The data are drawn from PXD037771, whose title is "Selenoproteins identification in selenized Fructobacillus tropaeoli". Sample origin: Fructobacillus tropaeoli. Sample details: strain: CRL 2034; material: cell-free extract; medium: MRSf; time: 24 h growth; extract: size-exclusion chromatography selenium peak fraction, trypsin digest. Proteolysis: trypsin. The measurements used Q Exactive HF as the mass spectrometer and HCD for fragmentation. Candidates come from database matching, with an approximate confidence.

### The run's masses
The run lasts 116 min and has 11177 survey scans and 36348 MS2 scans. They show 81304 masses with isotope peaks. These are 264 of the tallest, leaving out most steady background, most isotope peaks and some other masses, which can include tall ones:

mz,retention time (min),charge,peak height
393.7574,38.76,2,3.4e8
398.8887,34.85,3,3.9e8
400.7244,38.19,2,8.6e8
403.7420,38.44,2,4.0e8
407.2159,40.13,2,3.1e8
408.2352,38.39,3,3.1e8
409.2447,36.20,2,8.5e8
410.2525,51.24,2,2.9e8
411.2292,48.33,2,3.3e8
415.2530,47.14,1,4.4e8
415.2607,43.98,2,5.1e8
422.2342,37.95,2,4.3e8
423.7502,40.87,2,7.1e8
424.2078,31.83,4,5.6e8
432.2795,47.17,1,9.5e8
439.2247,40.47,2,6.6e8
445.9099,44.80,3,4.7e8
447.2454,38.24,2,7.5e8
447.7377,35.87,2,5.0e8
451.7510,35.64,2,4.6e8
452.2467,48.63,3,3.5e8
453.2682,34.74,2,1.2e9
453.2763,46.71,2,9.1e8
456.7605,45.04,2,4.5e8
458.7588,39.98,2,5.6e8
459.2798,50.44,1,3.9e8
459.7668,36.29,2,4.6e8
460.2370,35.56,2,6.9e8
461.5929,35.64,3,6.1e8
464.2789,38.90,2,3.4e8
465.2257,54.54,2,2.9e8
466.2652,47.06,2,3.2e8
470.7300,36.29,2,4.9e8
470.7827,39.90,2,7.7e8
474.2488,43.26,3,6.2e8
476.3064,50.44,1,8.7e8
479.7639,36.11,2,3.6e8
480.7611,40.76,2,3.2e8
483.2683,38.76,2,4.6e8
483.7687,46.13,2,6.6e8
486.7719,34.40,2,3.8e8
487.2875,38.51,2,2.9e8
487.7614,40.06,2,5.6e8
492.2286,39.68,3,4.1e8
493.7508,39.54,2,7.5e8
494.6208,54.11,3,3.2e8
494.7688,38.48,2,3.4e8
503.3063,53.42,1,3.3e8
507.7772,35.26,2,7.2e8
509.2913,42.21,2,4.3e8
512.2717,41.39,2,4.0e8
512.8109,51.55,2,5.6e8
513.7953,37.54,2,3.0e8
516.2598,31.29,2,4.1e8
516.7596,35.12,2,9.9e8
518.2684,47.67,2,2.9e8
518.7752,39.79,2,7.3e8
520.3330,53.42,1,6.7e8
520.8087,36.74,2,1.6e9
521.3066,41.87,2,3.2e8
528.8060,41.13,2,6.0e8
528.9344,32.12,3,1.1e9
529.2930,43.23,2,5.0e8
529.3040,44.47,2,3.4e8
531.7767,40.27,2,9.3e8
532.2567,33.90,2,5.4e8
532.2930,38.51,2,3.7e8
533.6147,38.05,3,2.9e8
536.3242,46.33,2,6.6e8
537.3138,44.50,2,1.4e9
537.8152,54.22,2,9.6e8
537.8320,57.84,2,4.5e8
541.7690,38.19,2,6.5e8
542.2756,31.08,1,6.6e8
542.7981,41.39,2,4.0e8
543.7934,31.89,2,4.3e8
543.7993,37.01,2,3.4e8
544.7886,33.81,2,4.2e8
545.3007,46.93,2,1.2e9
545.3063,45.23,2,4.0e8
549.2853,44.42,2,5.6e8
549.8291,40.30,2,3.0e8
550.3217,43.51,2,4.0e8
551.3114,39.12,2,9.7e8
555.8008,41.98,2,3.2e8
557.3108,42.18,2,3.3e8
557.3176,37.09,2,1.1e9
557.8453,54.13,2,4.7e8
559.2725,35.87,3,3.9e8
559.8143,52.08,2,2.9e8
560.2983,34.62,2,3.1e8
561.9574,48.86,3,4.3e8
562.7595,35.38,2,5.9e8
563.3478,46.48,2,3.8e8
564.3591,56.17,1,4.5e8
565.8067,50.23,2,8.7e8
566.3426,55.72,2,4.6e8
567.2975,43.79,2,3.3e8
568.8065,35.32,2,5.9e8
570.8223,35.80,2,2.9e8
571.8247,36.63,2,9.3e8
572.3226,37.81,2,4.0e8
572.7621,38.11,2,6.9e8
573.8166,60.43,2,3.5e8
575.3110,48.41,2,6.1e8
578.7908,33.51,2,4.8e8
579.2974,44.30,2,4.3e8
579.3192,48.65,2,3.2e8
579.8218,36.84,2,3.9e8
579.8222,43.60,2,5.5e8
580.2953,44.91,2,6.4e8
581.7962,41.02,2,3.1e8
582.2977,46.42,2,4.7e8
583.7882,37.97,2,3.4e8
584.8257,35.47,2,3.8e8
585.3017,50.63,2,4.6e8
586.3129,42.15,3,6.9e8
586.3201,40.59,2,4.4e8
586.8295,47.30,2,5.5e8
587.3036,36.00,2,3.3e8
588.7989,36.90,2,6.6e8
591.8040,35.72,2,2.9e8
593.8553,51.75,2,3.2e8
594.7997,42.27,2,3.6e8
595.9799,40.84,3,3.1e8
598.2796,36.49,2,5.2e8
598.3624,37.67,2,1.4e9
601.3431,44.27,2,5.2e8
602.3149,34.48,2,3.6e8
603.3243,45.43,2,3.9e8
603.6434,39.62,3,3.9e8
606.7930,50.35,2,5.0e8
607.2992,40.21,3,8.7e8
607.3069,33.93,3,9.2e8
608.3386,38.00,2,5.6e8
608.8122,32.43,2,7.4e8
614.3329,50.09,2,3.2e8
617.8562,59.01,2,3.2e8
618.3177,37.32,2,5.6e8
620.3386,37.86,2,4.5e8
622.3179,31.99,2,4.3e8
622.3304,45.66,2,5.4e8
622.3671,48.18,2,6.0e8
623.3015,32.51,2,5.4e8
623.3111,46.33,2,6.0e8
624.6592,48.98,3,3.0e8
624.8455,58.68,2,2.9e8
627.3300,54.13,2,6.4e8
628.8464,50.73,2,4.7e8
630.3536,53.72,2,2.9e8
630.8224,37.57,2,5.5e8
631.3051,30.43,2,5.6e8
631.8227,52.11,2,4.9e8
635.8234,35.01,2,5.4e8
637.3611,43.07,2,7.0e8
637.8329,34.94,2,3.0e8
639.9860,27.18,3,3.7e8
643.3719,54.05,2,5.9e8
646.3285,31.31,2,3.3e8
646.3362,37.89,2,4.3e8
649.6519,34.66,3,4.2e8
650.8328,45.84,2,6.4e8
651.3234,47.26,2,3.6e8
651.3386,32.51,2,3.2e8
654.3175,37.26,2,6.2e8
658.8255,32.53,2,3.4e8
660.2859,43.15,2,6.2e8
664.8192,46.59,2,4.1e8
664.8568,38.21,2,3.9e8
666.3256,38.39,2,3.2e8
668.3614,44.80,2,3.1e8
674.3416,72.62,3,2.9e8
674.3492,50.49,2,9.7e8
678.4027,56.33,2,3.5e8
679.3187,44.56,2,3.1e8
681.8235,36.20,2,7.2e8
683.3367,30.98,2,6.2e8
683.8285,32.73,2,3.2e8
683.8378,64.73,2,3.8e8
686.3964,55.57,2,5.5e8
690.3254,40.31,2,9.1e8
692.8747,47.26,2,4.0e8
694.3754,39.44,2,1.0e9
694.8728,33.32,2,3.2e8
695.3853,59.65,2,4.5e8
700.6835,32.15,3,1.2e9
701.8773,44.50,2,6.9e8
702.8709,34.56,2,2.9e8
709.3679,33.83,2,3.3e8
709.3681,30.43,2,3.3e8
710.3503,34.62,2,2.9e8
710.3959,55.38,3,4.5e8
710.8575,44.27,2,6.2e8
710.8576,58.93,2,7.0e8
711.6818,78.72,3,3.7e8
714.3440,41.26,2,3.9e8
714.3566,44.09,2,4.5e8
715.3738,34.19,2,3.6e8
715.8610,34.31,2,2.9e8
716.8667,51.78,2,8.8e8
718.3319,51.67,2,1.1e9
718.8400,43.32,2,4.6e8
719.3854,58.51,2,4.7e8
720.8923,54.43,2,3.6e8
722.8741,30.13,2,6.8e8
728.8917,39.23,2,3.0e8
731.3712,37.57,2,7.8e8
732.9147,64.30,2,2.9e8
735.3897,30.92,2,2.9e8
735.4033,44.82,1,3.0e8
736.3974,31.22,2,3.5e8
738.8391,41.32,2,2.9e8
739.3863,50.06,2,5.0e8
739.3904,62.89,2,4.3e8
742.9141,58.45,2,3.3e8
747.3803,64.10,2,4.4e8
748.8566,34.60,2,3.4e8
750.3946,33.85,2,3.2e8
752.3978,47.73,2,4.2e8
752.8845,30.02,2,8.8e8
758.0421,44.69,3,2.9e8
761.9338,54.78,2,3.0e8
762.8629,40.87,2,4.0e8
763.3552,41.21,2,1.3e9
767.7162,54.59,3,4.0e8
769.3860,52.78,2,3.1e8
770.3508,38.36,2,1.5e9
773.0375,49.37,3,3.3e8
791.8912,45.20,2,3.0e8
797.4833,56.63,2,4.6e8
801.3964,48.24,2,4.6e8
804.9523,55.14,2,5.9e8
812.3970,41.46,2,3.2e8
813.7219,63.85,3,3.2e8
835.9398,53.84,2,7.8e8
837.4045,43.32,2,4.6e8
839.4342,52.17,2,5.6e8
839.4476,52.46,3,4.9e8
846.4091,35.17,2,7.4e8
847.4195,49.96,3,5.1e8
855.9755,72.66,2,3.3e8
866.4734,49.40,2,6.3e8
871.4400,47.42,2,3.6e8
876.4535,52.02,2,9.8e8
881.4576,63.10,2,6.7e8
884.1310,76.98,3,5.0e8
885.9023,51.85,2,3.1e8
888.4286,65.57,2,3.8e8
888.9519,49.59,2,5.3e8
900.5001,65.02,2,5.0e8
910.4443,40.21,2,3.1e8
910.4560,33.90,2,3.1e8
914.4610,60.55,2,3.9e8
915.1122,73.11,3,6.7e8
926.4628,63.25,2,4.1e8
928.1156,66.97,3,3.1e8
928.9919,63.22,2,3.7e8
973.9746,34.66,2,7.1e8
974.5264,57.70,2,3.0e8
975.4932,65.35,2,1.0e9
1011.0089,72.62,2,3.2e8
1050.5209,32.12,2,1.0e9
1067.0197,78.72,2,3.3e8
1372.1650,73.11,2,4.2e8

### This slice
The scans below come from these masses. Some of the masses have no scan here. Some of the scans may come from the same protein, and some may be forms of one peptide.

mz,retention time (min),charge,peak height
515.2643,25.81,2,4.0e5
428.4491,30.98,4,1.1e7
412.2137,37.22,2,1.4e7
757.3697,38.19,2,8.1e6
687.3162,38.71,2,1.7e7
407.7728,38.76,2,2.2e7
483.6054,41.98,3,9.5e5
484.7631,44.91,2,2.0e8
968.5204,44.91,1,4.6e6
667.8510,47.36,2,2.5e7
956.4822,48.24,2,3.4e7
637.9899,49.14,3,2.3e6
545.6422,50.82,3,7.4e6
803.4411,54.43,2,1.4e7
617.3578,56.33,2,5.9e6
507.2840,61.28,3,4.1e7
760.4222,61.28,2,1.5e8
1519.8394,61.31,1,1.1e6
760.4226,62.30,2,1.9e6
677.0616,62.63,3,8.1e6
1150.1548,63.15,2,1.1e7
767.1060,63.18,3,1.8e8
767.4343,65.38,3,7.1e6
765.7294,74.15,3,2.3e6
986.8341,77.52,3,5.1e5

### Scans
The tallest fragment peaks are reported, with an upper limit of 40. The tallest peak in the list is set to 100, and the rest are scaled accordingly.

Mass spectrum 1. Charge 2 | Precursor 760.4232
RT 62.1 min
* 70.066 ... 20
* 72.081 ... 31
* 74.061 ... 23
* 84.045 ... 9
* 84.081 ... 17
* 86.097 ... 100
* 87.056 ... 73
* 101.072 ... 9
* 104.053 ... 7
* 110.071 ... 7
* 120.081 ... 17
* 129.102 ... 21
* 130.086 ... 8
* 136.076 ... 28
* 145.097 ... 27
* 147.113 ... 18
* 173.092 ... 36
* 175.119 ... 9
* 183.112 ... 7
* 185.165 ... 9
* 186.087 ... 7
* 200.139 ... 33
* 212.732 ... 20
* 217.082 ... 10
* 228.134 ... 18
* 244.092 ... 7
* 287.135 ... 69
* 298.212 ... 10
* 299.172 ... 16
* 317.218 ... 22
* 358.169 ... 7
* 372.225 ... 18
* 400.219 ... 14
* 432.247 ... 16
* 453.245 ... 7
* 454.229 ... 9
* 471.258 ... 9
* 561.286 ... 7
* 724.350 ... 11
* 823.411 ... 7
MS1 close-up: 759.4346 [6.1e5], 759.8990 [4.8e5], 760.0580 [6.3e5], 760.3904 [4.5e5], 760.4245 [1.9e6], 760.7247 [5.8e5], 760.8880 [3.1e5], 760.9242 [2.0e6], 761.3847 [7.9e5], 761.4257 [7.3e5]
Peak annotations: Imm-L/I 86.097; Imm-N 87.056; b(3) 287.135; b(2) 173.092; internal NI-CO 200.139; Imm-V 72.081; Imm-Y 136.076; a(2) 145.097; a(1) 74.061; y(3) 317.218; y(1)-H2O 129.102; y(1) 147.113; internal NI 228.134; a(4) 372.225; Imm-K-NH3 84.081; internal ANI 299.172; y(4) 432.247; b(4) 400.219; y(6) 724.350; internal IAL 298.212; b(5)-NH3 454.229; b(5) 471.258; Imm-E-H2O 84.045; y(1)-NH3 130.086; y(5) 561.286; internal AN 186.087; y(7) 823.411; b(5)-H2O 453.245
Likeliest peptide: TANIALLVYEDGIK
Certainty: near certain, 99%
Not ruled out: none found
From: Large ribosomal subunit protein uL2 (rplB, A0A3F3HFL8)

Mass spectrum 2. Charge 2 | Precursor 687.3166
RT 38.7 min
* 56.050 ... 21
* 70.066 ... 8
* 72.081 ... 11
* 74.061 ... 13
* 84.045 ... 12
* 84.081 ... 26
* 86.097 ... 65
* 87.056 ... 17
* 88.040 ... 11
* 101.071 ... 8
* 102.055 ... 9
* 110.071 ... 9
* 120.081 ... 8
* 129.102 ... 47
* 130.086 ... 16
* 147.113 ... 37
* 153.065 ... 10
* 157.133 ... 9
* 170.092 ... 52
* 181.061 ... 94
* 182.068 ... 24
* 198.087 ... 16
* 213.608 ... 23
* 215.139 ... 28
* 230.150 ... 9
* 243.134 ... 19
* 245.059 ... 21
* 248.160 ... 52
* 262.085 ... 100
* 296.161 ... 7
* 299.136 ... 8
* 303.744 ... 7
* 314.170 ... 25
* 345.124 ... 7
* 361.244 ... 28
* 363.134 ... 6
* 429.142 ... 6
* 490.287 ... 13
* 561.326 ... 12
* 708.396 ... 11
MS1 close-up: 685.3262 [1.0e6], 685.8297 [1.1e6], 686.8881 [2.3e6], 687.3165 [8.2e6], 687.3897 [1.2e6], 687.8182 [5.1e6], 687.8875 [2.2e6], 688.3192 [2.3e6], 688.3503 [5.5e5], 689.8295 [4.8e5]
Peak annotations: b(2) 262.085; Imm-L/I 86.097; y(2) 248.160; y(1)-H2O 129.102; y(1) 147.113; internal IT 215.139; y(3) 361.244; Imm-K-NH3 84.081; internal AEI 314.170; b(2)-NH3 245.059; internal EI 243.134; a(1) 87.056; y(1)-NH3 130.086; b(2)-CH4SO 198.087; y(4) 490.287; Imm-T 74.061; y(5) 561.326; Imm-E-H2O 84.045; y(6) 708.396; Imm-D 88.040; Imm-E 102.055; y(2)-H2O 230.150; Imm-F 120.081; b(3)-CH4SO 299.136; internal AEI-H2O 296.161; b(3)-H2O 345.124; b(3) 363.134
Likeliest peptide: NM(ox)TTSDFAEITK
Certainty: near certain, 99%
Not ruled out: none found
From: Large ribosomal subunit protein uL2 (rplB, A0A3F3HFL8)

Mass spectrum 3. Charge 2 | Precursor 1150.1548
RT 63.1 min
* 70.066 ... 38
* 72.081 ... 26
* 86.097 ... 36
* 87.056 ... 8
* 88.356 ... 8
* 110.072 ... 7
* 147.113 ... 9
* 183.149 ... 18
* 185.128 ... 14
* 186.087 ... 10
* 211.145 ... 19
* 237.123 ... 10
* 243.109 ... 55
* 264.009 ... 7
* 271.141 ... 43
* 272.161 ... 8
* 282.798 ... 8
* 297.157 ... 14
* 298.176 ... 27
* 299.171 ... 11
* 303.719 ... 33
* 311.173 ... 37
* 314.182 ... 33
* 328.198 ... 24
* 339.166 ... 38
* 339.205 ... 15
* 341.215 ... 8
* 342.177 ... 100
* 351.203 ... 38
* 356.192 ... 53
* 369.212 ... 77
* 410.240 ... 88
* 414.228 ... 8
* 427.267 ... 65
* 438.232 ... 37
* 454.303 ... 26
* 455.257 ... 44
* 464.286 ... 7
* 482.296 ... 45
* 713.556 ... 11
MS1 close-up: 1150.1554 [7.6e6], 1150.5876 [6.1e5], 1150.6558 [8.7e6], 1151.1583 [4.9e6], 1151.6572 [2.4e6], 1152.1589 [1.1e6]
Peak annotations: b(4) 342.177; internal PLSA 369.212; a(5) 427.267; internal GNA 243.109; internal GNAL 356.192; internal PLSAI 482.296; b(5) 455.257; b(3) 271.141; Imm-P 70.066; b(5)-NH3 438.232; Imm-L/I 86.097; a(4) 314.182; internal PLS 298.176; Imm-V 72.081; internal NAL 299.171; y(1) 147.113; Imm-N 87.056; internal LSA 272.161; Imm-H 110.072
Likeliest peptide: VGNALPLSAIPEGTLIHNIELK
Certainty: toss-up, 60%
Not ruled out: other, toss-up, 40%
From: Large ribosomal subunit protein uL2 (rplB, A0A3F3HFL8), if the peptide is right

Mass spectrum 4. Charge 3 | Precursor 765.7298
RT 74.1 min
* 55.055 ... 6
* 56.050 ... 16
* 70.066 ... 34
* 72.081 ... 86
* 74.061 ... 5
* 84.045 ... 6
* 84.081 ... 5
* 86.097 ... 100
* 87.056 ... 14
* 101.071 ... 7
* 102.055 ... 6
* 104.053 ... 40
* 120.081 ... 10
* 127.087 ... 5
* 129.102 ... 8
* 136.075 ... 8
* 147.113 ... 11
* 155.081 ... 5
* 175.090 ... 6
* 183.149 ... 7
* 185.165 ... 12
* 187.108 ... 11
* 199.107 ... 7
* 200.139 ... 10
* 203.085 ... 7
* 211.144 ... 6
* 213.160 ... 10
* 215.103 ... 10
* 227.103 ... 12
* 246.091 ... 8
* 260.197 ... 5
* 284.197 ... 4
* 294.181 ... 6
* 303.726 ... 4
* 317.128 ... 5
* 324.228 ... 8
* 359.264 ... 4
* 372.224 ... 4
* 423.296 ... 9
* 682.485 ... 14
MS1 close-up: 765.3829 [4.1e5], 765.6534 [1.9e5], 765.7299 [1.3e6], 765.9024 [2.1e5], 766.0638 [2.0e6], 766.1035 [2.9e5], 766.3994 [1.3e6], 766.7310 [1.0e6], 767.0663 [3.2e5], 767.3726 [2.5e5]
Peak annotations: Imm-L/I 86.097; Imm-V 72.081; Imm-M 104.053; Imm-P 70.066; Imm-N 87.056; y(6) 682.485; internal PE 227.103; internal LV-CO 185.165; y(1) 147.113; internal LV 213.160; internal PILV 423.296; y(1)-H2O 129.102; internal MN 246.091; internal PIL 324.228; internal PE-CO 199.107; internal AM 203.085; internal PI-CO 183.149; internal PI 211.144; Imm-E-H2O 84.045; internal AM-CO 175.090; a(1) 102.055; y(2) 260.197; Imm-K-NH3 84.081; internal AMN 317.128; y(1)++ 74.061; internal ALV 284.197; y(3) 359.264
Likeliest peptide: EDNNWEALVAMNPEPILVLK
Certainty: toss-up, 60%
Not ruled out: other, toss-up, 40%
From: ADP-dependent (S)-NAD(P)H-hydrate dehydratase (nnrD, A0A3F3HCB5), if the peptide is right

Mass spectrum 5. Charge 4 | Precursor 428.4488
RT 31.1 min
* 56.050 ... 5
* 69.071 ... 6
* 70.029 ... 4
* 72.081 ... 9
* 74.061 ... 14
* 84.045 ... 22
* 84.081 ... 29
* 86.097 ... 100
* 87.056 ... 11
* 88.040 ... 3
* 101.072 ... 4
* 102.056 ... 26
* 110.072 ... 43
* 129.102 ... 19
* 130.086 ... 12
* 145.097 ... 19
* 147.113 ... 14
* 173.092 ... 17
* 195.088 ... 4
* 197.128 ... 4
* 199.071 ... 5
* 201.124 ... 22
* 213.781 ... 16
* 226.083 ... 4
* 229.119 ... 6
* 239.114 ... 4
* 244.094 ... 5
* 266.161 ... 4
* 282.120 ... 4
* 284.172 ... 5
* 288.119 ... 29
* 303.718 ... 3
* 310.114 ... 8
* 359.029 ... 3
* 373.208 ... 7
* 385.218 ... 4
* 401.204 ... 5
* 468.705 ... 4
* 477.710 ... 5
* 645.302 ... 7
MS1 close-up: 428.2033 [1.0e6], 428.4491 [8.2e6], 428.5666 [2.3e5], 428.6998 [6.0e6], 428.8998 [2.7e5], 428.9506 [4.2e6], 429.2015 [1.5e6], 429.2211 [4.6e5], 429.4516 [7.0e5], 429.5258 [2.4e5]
Peak annotations: none
Likeliest peptide: unidentified

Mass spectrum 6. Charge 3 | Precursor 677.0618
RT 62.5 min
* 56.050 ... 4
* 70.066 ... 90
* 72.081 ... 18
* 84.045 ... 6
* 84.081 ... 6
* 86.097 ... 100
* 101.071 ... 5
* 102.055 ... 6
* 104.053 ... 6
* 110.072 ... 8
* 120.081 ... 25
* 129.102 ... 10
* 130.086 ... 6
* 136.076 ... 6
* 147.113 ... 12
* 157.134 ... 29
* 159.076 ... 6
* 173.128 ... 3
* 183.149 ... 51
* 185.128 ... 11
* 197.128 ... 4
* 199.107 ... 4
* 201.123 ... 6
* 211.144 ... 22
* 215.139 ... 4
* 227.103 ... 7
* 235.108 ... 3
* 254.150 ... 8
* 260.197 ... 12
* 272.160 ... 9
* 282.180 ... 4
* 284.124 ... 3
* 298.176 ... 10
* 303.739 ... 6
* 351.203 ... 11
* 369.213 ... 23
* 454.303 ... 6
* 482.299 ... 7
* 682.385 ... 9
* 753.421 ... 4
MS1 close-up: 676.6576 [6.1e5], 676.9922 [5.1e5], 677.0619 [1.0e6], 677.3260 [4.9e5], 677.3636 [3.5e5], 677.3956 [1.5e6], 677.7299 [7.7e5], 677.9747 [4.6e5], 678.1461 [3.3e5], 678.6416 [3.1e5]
Peak annotations: Imm-L/I 86.097; Imm-P 70.066; internal LP-CO 183.149; a(2) 157.134; internal PLSA 369.213; internal LP 211.144; y(1) 147.113; y(2) 260.197; b(2) 185.128; y(1)-H2O 129.102; internal PLS 298.176; y(12)++ 682.385; internal LSA 272.160; Imm-H 110.072; internal LSA-H2O 254.150; b(5) 482.299; internal PE 227.103; internal SA 159.076; Imm-E-H2O 84.045; Imm-E 102.055; a(5) 454.303; Imm-K-NH3 84.081; y(1)-NH3 130.086; internal LS 201.123; internal TL 215.139; internal TL-H2O 197.128; internal PE-CO 199.107; y(6) 753.421; b(3) 282.180; internal LS-CO 173.128; internal PEG 284.124
Likeliest peptide: ALPLSAIPEGTLIHNIELK
Certainty: likely, 80%
Not ruled out: other, long shot, 20%
From: Large ribosomal subunit protein uL2 (rplB, A0A3F3HFL8), if the peptide is right

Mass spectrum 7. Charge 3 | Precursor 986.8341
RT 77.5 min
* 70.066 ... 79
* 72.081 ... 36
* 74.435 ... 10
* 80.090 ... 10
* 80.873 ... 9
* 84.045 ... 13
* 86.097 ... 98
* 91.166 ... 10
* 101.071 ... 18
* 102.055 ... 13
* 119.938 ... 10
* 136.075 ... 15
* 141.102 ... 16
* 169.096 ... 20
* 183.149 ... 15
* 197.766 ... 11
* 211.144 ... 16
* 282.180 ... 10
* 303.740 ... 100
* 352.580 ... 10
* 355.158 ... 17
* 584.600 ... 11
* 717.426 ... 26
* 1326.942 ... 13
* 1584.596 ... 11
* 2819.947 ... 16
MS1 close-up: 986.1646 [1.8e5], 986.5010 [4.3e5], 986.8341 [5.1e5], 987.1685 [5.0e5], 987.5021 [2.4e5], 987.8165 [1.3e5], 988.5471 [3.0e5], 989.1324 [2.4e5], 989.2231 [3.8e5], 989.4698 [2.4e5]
Peak annotations: none
Likeliest peptide: no reliable match

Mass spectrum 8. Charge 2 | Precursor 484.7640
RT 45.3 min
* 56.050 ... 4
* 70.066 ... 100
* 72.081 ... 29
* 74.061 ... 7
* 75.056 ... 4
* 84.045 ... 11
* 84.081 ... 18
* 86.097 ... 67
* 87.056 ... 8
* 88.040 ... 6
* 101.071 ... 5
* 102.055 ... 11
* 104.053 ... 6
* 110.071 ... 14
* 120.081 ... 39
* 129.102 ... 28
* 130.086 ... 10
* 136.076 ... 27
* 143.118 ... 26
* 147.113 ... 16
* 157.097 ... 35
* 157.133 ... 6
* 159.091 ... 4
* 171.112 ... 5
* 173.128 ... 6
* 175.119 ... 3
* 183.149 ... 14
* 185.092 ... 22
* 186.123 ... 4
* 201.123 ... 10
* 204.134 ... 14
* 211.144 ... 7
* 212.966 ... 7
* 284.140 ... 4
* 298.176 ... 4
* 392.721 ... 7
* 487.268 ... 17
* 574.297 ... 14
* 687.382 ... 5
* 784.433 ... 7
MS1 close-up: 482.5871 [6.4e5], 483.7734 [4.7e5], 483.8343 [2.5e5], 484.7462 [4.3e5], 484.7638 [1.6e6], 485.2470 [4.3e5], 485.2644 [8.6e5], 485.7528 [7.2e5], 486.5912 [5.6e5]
Peak annotations: Imm-P 70.066; Imm-L/I 86.097; a(2) 157.097; y(1)-H2O 129.102; b(2) 185.092; Imm-K-NH3 84.081; y(4) 487.268; y(1) 147.113; internal PL-CO 183.149; y(2) 204.134; y(5) 574.297; internal LS 201.123; y(1)-NH3 130.086; y(7) 784.433; internal PL 211.144; y(7)++ 392.721; internal LS-CO 173.128; y(6) 687.382; internal PW 284.140; internal SPL 298.176; y(2)-H2O 186.123; Imm-W 159.091
Likeliest peptide: PSPLSPWGK
Certainty: near certain, 99%
Not ruled out: none found
From: Large ribosomal subunit protein uL2 (rplB, A0A3F3HFL8)

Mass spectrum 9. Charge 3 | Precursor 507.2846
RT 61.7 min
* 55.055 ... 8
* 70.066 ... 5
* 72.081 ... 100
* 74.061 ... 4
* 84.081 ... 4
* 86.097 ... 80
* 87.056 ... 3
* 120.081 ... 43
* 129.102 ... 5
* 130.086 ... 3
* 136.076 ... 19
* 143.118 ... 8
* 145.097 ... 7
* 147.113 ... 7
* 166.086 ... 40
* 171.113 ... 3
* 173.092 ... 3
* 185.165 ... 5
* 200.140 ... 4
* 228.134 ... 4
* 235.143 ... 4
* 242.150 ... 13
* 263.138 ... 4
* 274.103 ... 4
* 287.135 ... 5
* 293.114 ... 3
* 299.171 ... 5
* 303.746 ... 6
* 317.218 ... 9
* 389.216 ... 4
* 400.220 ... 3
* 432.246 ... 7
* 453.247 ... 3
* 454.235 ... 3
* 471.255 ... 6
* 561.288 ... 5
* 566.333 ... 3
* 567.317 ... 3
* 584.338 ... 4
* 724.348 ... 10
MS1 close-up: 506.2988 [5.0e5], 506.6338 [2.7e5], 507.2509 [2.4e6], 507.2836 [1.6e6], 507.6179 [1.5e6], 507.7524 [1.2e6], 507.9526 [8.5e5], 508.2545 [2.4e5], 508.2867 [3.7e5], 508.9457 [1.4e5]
The same neutral mass as scan 1, in a different charge state and at about the same time. Recurring here: scan 1's b(3), b(4), b(5), y(1), y(3), y(4), y(5) and y(6).
Peak annotations: Imm-V 72.081; Imm-L/I 86.097; Imm-Y 136.076; y(6) 724.348; y(3) 317.218; internal GI-CO 143.118; a(2) 145.097; y(1) 147.113; y(4) 432.246; b(5) 471.255; y(1)-H2O 129.102; y(5) 561.288; b(3) 287.135; internal ANI 299.171; b(6) 584.338; internal NI-CO 200.140; internal NI 228.134; y(1)++ 74.061; internal VY 263.138; Imm-K-NH3 84.081; internal VY-CO 235.143; b(4) 400.220; b(2) 173.092; y(1)-NH3 130.086; internal GI 171.113; b(6)-H2O 566.333; b(5)-H2O 453.247; Imm-N 87.056; internal YE 293.114; b(6)-NH3 567.317
Likeliest peptide: TANIALLVYEDGIK
Certainty: near certain, 99%
Not ruled out: none found
From: Large ribosomal subunit protein uL2 (rplB, A0A3F3HFL8)

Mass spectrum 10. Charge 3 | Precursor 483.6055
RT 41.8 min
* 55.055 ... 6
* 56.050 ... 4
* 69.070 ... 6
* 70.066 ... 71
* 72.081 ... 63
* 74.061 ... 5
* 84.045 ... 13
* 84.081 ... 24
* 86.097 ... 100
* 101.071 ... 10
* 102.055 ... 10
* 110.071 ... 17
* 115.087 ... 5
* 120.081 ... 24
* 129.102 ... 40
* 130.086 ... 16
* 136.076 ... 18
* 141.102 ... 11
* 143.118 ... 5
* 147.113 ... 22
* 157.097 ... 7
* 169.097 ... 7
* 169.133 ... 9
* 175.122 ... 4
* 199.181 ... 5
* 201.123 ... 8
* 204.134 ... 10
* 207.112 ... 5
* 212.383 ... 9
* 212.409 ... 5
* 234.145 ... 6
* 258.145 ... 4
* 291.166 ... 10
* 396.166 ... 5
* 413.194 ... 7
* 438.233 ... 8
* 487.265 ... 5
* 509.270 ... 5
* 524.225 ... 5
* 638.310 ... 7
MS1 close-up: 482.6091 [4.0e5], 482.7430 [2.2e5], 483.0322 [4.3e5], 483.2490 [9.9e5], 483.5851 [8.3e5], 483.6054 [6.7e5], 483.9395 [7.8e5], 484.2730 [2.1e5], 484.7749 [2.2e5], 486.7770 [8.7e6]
Against scan 8, this peptide measures about 480.28 Da heavier. Shared peaks include scan 8's y(1), y(2) and y(4).
Peak annotations: Imm-L/I 86.097; Imm-P 70.066; Imm-V 72.081; y(1)-H2O 129.102; Imm-K-NH3 84.081; y(1) 147.113; y(1)-NH3 130.086; a(2) 141.102; y(2) 204.134; internal LS 201.123; b(2) 169.097; internal VG 157.097; y(4) 487.265; y(1)++ 74.061
Likeliest peptide: APVGRPSPLSPWGK
Certainty: very likely, 90%
Not ruled out: none found
From: Large ribosomal subunit protein uL2 (rplB, A0A3F3HFL8)
Probable second peptide in the scan: QFHQIGVEAFGSK/3 at m/z 483.25, with y(2) 234.145; y(3) 291.166; b(3) 413.194; y(4) 438.233; y(5) 509.270; y(6) 638.310

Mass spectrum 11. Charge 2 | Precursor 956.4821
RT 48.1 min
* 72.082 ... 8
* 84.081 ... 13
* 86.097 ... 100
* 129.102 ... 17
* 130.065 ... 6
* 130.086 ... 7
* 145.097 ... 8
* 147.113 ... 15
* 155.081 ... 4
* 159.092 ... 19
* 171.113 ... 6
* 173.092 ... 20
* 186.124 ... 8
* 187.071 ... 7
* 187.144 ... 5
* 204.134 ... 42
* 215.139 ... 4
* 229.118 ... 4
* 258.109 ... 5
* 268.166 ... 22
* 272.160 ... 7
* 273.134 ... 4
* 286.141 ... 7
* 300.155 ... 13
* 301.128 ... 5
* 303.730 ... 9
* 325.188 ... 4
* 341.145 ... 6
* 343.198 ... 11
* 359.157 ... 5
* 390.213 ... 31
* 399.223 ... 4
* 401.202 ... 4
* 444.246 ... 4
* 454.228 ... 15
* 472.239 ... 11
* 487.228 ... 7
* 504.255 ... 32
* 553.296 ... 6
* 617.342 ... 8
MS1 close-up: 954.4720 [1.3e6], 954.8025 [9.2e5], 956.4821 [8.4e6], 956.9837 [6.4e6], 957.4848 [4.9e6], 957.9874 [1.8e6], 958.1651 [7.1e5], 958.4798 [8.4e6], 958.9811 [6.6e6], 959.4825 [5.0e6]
Peak annotations: Imm-L/I 86.097; y(2) 204.134; y(4) 504.255; y(3) 390.213; b(3)-H2O 268.166; b(2) 173.092; Imm-W 159.092; y(1)-H2O 129.102; b(5)-H2O 454.228; y(1) 147.113; Imm-K-NH3 84.081; internal IGE 300.155; b(5) 472.239; b(4) 343.198; a(2) 145.097; Imm-V 72.082; y(2)-H2O 186.124; y(5) 617.342; internal GE 187.071; internal GEV 286.141; y(1)-NH3 130.086; y(4)-NH3 487.228; internal TIG 272.160; b(6)-H2O 553.296; internal IG 171.113; internal TI-CO 187.144; internal NW 301.128; b(4)-H2O 325.188; b(2)-H2O 155.081; internal NW-CO 273.134; internal TI 215.139; a(5) 444.246; internal IGEV 399.223; internal EV 229.118; internal TIGE 401.202
Likeliest peptide: ATIGEVGNSEHSLINWGK
Certainty: very likely, 90%
Not ruled out: none found
From: Large ribosomal subunit protein uL2 (rplB, A0A3F3HFL8)

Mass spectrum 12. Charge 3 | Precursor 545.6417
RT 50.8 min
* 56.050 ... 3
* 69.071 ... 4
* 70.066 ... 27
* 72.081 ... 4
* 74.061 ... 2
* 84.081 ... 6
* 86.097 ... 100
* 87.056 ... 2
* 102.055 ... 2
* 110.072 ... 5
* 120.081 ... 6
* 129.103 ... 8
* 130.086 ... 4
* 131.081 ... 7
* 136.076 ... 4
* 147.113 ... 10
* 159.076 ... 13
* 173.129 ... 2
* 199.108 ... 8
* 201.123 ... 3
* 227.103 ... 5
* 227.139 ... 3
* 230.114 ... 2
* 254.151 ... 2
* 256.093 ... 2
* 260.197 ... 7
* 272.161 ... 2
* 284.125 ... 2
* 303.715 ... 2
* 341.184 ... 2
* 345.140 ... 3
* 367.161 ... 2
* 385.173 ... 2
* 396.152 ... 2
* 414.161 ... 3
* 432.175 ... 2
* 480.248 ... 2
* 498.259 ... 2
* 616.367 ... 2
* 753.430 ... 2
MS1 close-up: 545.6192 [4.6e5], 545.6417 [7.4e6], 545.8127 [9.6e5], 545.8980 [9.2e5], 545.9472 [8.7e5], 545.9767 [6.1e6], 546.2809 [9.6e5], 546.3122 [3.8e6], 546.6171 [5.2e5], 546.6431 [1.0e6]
Peak annotations: Imm-L/I 86.097; Imm-P 70.066; b(2) 159.076; y(1) 147.113; y(1)-H2O 129.103; internal PE-CO 199.108; a(2) 131.081; y(2) 260.197; Imm-K-NH3 84.081; internal PE 227.103; Imm-H 110.072; y(1)-NH3 130.086; b(3) 272.161; y(5) 616.367; y(6) 753.430; internal PEGT 385.173; y(1)++ 74.061; internal PEG 284.125; Imm-E 102.055; Imm-N 87.056; b(5)-H2O 480.248; b(5) 498.259; b(3)-H2O 254.151
Likeliest peptide: SAIPEGTLIHNIELK
Certainty: near certain, 99%
Not ruled out: none found
From: Large ribosomal subunit protein uL2 (rplB, A0A3F3HFL8)

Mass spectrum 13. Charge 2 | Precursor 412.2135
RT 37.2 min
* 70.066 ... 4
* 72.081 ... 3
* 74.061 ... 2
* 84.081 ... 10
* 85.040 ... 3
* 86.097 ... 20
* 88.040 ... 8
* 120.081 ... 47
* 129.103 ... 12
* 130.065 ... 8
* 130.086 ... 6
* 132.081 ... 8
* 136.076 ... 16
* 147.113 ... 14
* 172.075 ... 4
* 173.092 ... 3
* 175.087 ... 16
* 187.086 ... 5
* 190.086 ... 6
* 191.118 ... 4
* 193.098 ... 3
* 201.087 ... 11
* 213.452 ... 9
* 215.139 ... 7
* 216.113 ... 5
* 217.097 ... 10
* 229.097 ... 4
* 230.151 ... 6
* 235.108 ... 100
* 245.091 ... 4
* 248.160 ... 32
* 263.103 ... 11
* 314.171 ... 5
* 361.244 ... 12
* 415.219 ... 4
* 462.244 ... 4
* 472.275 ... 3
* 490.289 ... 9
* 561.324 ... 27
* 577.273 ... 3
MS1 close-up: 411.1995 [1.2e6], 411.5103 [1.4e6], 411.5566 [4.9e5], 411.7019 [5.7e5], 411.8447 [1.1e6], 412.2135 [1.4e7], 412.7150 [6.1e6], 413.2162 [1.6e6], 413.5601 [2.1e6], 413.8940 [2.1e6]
Compared with scan 2, this peptide measures about 550.21 Da lighter. Shared peaks include scan 2's y(1), y(2), y(3), y(4) and y(5).
Peak annotations: a(2) 235.108; Imm-F 120.081; y(2) 248.160; y(5) 561.324; Imm-L/I 86.097; y(1) 147.113; y(1)-H2O 129.103; y(3) 361.244; internal AE 201.087; b(2) 263.103; Imm-K-NH3 84.081; y(4) 490.289; a(1) 88.040; internal IT 215.139; y(1)-NH3 130.086; y(2)-H2O 230.151; internal AEI 314.171; b(2)-H2O 245.091; internal AEIT 415.219; y(4)-H2O 472.275; internal AE-CO 173.092; Imm-T 74.061
Likeliest peptide: DFAEITK
Certainty: near certain, 99%
Not ruled out: none found
From: Large ribosomal subunit protein uL2 (rplB, A0A3F3HFL8)

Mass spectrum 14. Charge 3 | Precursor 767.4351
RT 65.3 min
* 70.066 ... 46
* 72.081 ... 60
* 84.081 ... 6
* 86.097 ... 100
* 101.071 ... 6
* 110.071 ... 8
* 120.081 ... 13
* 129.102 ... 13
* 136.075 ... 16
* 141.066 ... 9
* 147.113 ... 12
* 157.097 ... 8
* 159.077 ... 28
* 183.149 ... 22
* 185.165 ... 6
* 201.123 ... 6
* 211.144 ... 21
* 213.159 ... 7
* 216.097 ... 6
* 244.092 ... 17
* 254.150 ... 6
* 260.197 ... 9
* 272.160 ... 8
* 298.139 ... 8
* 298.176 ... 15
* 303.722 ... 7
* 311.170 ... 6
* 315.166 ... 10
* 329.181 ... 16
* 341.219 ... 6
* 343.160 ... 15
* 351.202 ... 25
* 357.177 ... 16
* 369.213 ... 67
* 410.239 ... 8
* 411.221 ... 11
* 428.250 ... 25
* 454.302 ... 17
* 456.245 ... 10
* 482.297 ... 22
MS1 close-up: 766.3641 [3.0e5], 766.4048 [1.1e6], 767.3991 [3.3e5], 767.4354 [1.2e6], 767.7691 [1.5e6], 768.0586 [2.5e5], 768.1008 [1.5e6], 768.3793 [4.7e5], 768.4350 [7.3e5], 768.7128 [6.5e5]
Peak annotations: Imm-L/I 86.097; internal PLSA 369.213; Imm-V 72.081; Imm-P 70.066; a(5) 428.250; internal PLSAI 482.297; internal GN(deam)A 244.092; internal NIE 357.177; internal PLS 298.176; b(4) 343.160; a(2) 129.102; y(1) 147.113; internal AIPE 411.221; b(5) 456.245; a(4) 315.166; y(2) 260.197; Imm-H 110.071; b(2) 157.097; internal LSA 272.160; internal LSA-H2O 254.150; Imm-K-NH3 84.081
Likeliest peptide: VGN(deam)ALPLSAIPEGTLIHNIELK
Certainty: toss-up, 40%
Not ruled out: other, toss-up, 60%
From: Large ribosomal subunit protein uL2 (rplB, A0A3F3HFL8), if the peptide is right

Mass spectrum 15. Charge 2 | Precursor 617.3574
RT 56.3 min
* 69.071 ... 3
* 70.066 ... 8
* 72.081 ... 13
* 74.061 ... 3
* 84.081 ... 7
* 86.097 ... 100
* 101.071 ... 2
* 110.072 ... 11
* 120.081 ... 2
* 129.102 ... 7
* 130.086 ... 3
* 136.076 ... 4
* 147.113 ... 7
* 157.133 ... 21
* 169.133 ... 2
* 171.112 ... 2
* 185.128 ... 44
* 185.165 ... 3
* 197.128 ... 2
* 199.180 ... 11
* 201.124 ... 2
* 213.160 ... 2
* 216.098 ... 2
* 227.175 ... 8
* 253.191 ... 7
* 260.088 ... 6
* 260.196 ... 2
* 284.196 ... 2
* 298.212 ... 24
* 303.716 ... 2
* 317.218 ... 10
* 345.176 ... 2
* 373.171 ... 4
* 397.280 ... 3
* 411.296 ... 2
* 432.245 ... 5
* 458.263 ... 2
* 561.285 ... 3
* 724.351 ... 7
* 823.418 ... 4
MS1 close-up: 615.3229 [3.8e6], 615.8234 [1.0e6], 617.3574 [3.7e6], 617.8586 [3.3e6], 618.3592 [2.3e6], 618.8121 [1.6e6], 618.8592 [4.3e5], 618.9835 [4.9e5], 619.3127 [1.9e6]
Against scan 1, this peptide measures about 286.13 Da lighter. Recurring here: that scan's y(1), y(3), y(4), y(5), y(6) and y(7). Shifted by that mass: scan 1's b(5) to 185.128 (b(2) here).
Peak annotations: Imm-L/I 86.097; b(2) 185.128; b(3) 298.212; a(2) 157.133; Imm-V 72.081; internal LL-CO 199.180; y(3) 317.218; internal LL 227.175; y(1)-H2O 129.102; y(6) 724.351; y(1) 147.113; Imm-K-NH3 84.081; y(4) 432.245; Imm-Y 136.076; y(7) 823.418; internal ALLV 397.280; internal LV-CO 185.165; y(5) 561.285; y(1)-NH3 130.086; b(4) 411.296; internal LV 213.160; internal GI 171.112; y(2) 260.196
Likeliest peptide: IALLVYEDGIK
Certainty: near certain, 99%
Not ruled out: none found
From: Large ribosomal subunit protein uL2 (rplB, A0A3F3HFL8)

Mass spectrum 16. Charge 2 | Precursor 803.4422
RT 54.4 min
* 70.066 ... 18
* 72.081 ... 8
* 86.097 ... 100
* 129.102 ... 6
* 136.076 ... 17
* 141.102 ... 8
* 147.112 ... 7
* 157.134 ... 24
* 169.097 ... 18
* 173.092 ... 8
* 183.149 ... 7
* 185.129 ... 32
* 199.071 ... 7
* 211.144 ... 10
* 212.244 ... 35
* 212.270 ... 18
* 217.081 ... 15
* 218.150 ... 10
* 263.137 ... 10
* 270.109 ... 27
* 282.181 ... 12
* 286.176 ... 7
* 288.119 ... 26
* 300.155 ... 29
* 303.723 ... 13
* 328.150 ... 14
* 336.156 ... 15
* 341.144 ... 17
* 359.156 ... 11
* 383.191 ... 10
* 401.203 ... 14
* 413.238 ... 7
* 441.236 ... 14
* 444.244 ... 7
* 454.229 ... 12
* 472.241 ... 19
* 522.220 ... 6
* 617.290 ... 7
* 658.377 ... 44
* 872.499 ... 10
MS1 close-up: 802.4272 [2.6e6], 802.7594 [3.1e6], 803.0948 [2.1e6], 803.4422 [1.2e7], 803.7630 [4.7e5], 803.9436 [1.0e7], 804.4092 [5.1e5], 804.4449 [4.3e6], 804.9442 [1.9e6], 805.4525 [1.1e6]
Peak annotations: Imm-L/I 86.097; y(6) 658.377; b(2) 185.129; b(3) 300.155; internal ADT-H2O 270.109; internal ADT 288.119; a(2) 157.134; b(5) 472.241; Imm-P 70.066; Imm-Y 136.076; internal DT 217.081; internal TAY 336.156; internal LPTE 441.236; b(4) 401.203; internal PTE 328.150; b(5)-H2O 454.229; internal ADTA 359.156; b(4)-H2O 383.191; y(2) 218.150; internal YV 263.137; internal LP 211.144; Imm-V 72.081; internal TA 173.092; internal TLPT 413.238; b(6)-H2O 617.290; y(1) 147.112; internal DT-H2O 199.071; internal LP-CO 183.149; a(5) 444.244; y(1)-H2O 129.102
Likeliest peptide: LADTAYVTLPTEIAK
Certainty: near certain, 99%
Not ruled out: none found
From: ADP-dependent (S)-NAD(P)H-hydrate dehydratase (nnrD, A0A3F3HCB5)

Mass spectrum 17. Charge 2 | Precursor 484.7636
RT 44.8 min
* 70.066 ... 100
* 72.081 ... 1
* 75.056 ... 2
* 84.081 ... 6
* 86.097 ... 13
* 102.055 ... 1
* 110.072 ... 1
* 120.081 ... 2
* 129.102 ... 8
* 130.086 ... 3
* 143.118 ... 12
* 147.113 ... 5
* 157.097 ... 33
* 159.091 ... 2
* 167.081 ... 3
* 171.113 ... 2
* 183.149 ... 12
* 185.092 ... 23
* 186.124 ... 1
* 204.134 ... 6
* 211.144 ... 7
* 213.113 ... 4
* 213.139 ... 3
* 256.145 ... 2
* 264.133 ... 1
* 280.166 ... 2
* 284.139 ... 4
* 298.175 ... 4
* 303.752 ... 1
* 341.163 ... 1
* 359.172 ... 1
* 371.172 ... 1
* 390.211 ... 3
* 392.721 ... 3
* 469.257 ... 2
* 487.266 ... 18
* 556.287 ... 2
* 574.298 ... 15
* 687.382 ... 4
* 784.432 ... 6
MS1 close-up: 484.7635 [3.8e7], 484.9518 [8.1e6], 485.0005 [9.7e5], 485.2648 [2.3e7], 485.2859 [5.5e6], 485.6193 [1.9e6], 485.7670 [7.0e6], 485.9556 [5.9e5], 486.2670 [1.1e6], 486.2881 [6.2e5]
The same precursor as scan 8 and at about the same time. The peaks in common include that scan's b(2), y(1), y(2), y(4), y(5), y(6), y(7) and y(7)++.
Peak annotations: Imm-P 70.066; a(2) 157.097; b(2) 185.092; y(4) 487.266; y(5) 574.298; Imm-L/I 86.097; internal PL-CO 183.149; y(1)-H2O 129.102; internal PL 211.144; y(7) 784.432; y(2) 204.134; Imm-K-NH3 84.081; y(1) 147.113; internal SPL 298.175; y(6) 687.382; internal PW 284.139; y(7)++ 392.721; b(2)-H2O 167.081; y(3) 390.211; y(1)-NH3 130.086; Imm-W 159.091; y(5)-H2O 556.287; internal PW-CO 256.145; internal SPL-H2O 280.166; y(4)-H2O 469.257; internal PWG 341.163; y(2)-H2O 186.124; internal SPW 371.172; b(3)-H2O 264.133
Likeliest peptide: PSPLSPWGK
Certainty: near certain, 99%
Not ruled out: none found
From: Large ribosomal subunit protein uL2 (rplB, A0A3F3HFL8)

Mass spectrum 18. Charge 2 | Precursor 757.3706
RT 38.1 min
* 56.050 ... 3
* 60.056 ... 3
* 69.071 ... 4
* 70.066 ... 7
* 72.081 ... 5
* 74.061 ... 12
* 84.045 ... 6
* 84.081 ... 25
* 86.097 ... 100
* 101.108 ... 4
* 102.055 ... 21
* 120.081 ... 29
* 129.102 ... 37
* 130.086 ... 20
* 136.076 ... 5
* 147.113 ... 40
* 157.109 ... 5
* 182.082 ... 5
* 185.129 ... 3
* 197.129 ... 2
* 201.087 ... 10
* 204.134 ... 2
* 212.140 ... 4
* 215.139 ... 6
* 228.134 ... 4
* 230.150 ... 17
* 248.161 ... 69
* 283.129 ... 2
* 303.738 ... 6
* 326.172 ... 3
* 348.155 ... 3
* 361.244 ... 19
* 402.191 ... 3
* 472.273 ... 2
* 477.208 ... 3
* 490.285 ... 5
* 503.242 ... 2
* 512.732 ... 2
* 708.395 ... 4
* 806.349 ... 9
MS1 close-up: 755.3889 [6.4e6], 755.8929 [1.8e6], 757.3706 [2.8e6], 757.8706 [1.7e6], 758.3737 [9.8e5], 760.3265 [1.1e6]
Compared with scan 13, this peptide measures about 690.31 Da heavier. Shared peaks include that scan's y(1), y(2), y(3) and y(4).
Peak annotations: Imm-L/I 86.097; y(2) 248.161; y(1) 147.113; y(1)-H2O 129.102; Imm-F 120.081; Imm-K-NH3 84.081; Imm-E 102.055; y(1)-NH3 130.086; y(3) 361.244; y(2)-H2O 230.150; Imm-T 74.061; internal AE 201.087; b(7) 806.349; internal IT 215.139; Imm-E-H2O 84.045; y(4) 490.285; Imm-K 101.108; y(6) 708.395; internal FAE 348.155; b(8)++ 477.208; b(3) 402.191; b(9)++ 512.732; internal IT-H2O 197.129; y(4)-H2O 472.273; b(4) 503.242
Likeliest peptide: RNMTTSDFAEITK
Certainty: near certain, 99%
Not ruled out: none found
From: Large ribosomal subunit protein uL2 (rplB, A0A3F3HFL8)

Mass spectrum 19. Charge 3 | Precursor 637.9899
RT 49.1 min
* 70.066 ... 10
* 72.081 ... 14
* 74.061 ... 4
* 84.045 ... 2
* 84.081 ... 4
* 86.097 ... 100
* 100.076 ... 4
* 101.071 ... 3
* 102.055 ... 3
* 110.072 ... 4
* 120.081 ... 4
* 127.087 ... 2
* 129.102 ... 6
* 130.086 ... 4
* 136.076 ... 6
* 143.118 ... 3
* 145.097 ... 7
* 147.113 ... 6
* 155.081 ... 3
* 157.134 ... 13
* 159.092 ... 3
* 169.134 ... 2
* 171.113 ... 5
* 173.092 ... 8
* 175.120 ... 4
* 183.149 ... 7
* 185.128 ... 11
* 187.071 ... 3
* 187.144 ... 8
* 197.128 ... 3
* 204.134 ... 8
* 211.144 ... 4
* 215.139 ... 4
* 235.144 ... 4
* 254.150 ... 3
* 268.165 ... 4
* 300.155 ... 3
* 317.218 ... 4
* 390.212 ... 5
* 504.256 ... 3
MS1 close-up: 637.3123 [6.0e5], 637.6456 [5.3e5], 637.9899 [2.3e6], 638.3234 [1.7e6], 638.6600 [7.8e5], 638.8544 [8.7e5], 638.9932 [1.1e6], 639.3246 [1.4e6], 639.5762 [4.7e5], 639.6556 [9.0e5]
Same neutral mass as scan 11, in a different charge state. The peaks in common include scan 11's b(2), y(1), y(2), y(3) and y(4).
Peak annotations: Imm-L/I 86.097; Imm-V 72.081; b(2) 173.092; internal TI-CO 187.144; y(2) 204.134; a(2) 145.097; y(1)-H2O 129.102; y(1) 147.113; internal IG 171.113; y(3) 390.212; internal TI 215.139; Imm-H 110.072; b(3)-H2O 268.165; y(1)++ 74.061; y(1)-NH3 130.086; Imm-K-NH3 84.081; internal IG-CO 143.118; internal GE 187.071; y(4) 504.256; internal IGE 300.155; Imm-E 102.055; Imm-W 159.092; b(2)-H2O 155.081; internal TI-H2O 197.128; Imm-E-H2O 84.045
Likeliest peptide: ATIGEVGNSEHSLINWGK
Certainty: very likely, 90%
Not ruled out: none found
From: Large ribosomal subunit protein uL2 (rplB, A0A3F3HFL8)

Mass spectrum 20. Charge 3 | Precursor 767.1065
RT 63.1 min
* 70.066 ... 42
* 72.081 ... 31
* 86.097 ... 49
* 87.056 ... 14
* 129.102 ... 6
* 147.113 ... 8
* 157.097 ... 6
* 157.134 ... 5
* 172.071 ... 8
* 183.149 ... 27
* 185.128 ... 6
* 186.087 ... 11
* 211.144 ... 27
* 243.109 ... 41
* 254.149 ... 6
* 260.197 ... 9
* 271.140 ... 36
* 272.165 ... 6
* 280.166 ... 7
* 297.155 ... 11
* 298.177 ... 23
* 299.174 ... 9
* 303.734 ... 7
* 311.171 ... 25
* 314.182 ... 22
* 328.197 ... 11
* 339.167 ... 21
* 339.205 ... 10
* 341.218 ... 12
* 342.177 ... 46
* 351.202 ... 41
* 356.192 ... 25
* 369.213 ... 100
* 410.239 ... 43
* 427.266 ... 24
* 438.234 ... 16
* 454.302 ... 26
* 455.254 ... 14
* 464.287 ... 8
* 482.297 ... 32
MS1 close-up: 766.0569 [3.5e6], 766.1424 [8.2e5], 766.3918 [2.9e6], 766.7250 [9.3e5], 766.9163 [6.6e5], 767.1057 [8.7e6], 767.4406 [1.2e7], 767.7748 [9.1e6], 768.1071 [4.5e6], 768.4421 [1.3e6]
Peak annotations: internal PLSA 369.213; Imm-L/I 86.097; b(4) 342.177; Imm-P 70.066; internal GNA 243.109; b(3) 271.140; internal PLSAI 482.297; Imm-V 72.081; internal GNAL 356.192; internal PLS 298.177; a(4) 314.182; b(5)-NH3 438.234; Imm-N 87.056; y(2) 260.197; internal NAL 299.174; y(1) 147.113; internal PLS-H2O 280.166; b(2) 157.097; a(2) 129.102
Likeliest peptide: VGNALPLSAIPEGTLIHNIELK
Certainty: very likely, 90%
Not ruled out: none found
From: Large ribosomal subunit protein uL2 (rplB, A0A3F3HFL8)

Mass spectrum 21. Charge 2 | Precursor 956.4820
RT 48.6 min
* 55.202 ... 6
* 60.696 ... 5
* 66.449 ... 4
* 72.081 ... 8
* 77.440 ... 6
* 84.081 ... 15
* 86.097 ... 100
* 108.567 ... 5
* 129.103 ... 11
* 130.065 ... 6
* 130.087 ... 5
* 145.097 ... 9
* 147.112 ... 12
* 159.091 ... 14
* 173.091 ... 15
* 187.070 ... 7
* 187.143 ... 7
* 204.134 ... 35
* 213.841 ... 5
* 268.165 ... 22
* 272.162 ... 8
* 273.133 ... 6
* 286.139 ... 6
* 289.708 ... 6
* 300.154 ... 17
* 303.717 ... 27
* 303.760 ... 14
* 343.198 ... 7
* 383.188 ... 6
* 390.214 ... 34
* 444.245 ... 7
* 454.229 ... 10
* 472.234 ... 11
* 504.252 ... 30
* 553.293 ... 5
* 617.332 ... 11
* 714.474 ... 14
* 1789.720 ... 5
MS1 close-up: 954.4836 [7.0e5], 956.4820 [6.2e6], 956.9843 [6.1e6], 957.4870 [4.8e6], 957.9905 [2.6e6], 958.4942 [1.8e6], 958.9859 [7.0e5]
The same precursor as scan 11 and at about the same time. The peaks in common include that scan's b(2), b(4), b(5), y(1), y(2), y(3), y(4) and y(5).
Peak annotations: Imm-L/I 86.097; y(2) 204.134; y(3) 390.214; y(4) 504.252; b(3)-H2O 268.165; internal IGE 300.154; b(2) 173.091; Imm-K-NH3 84.081; Imm-W 159.091; y(1) 147.112; y(5) 617.332; b(5) 472.234; y(1)-H2O 129.103; b(5)-H2O 454.229; a(2) 145.097; Imm-V 72.081; b(4) 343.198; internal GE 187.070; a(5) 444.245; internal GEV 286.139; b(6)-H2O 553.293; y(1)-NH3 130.087
Likeliest peptide: ATIGEVGNSEHSLINWGK
Certainty: very likely, 90%
Not ruled out: none found
From: Large ribosomal subunit protein uL2 (rplB, A0A3F3HFL8)

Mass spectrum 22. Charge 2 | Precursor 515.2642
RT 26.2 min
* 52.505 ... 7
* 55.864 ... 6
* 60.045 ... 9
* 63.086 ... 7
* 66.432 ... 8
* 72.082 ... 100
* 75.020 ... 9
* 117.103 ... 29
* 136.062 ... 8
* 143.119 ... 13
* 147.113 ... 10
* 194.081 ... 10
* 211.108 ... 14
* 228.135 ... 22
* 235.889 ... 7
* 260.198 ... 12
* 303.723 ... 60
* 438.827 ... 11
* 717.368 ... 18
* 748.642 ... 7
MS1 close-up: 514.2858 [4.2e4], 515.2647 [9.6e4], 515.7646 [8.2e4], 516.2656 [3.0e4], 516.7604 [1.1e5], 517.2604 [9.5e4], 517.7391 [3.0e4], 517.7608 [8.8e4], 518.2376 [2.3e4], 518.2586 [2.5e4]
Peak annotations: Imm-V 72.082; b(2) 228.135; b(2)-NH3 211.108; y(2) 260.198; y(1) 147.113; Imm-S 60.045
Likeliest peptide: VQSGPDADIK
Certainty: very likely, 90%
Not ruled out: none found
From: Large ribosomal subunit protein uL2 (rplB, A0A3F3HFL8)

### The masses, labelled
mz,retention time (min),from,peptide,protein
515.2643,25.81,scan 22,VQSGPDADIK,rplB
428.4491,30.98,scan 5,no label,-
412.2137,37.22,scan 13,DFAEITK,rplB
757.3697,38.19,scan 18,RNMTTSDFAEITK,rplB
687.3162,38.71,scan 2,NM(ox)TTSDFAEITK,rplB
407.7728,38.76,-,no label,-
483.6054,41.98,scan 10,APVGRPSPLSPWGK,rplB
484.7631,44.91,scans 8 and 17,PSPLSPWGK,rplB
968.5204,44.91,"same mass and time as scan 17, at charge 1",PSPLSPWGK,rplB
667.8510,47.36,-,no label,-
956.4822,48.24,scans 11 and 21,ATIGEVGNSEHSLINWGK,rplB
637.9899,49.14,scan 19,ATIGEVGNSEHSLINWGK,rplB
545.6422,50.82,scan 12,SAIPEGTLIHNIELK,rplB
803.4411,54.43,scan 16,LADTAYVTLPTEIAK,nnrD
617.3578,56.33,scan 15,IALLVYEDGIK,rplB
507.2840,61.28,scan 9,TANIALLVYEDGIK,rplB
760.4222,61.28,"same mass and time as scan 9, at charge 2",TANIALLVYEDGIK,rplB
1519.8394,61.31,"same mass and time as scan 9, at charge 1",TANIALLVYEDGIK,rplB
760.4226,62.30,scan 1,TANIALLVYEDGIK,rplB
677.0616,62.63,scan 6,ALPLSAIPEGTLIHNIELK (uncertain),"rplB, if the peptide is right"
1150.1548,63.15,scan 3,VGNALPLSAIPEGTLIHNIELK (uncertain),"rplB, if the peptide is right"
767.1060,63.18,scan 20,VGNALPLSAIPEGTLIHNIELK,rplB
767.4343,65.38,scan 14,VGN(deam)ALPLSAIPEGTLIHNIELK (only a guess),"rplB, if the peptide is right"
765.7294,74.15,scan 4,EDNNWEALVAMNPEPILVLK (uncertain),"nnrD, if the peptide is right"
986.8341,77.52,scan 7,no label,-

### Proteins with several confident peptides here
- Scans 1, 2, 8, 9, 10, 11, 12, 13, 15, 17, 18, 19, 20, 21 and 22: 11 peptides of Large ribosomal subunit protein uL2 (rplB, A0A3F3HFL8). These scans cover residues 14-26, 88-101, 116-147, 190-207 and 239-252 of its 277 residues. Scans 3, 6 and 14 may belong here too.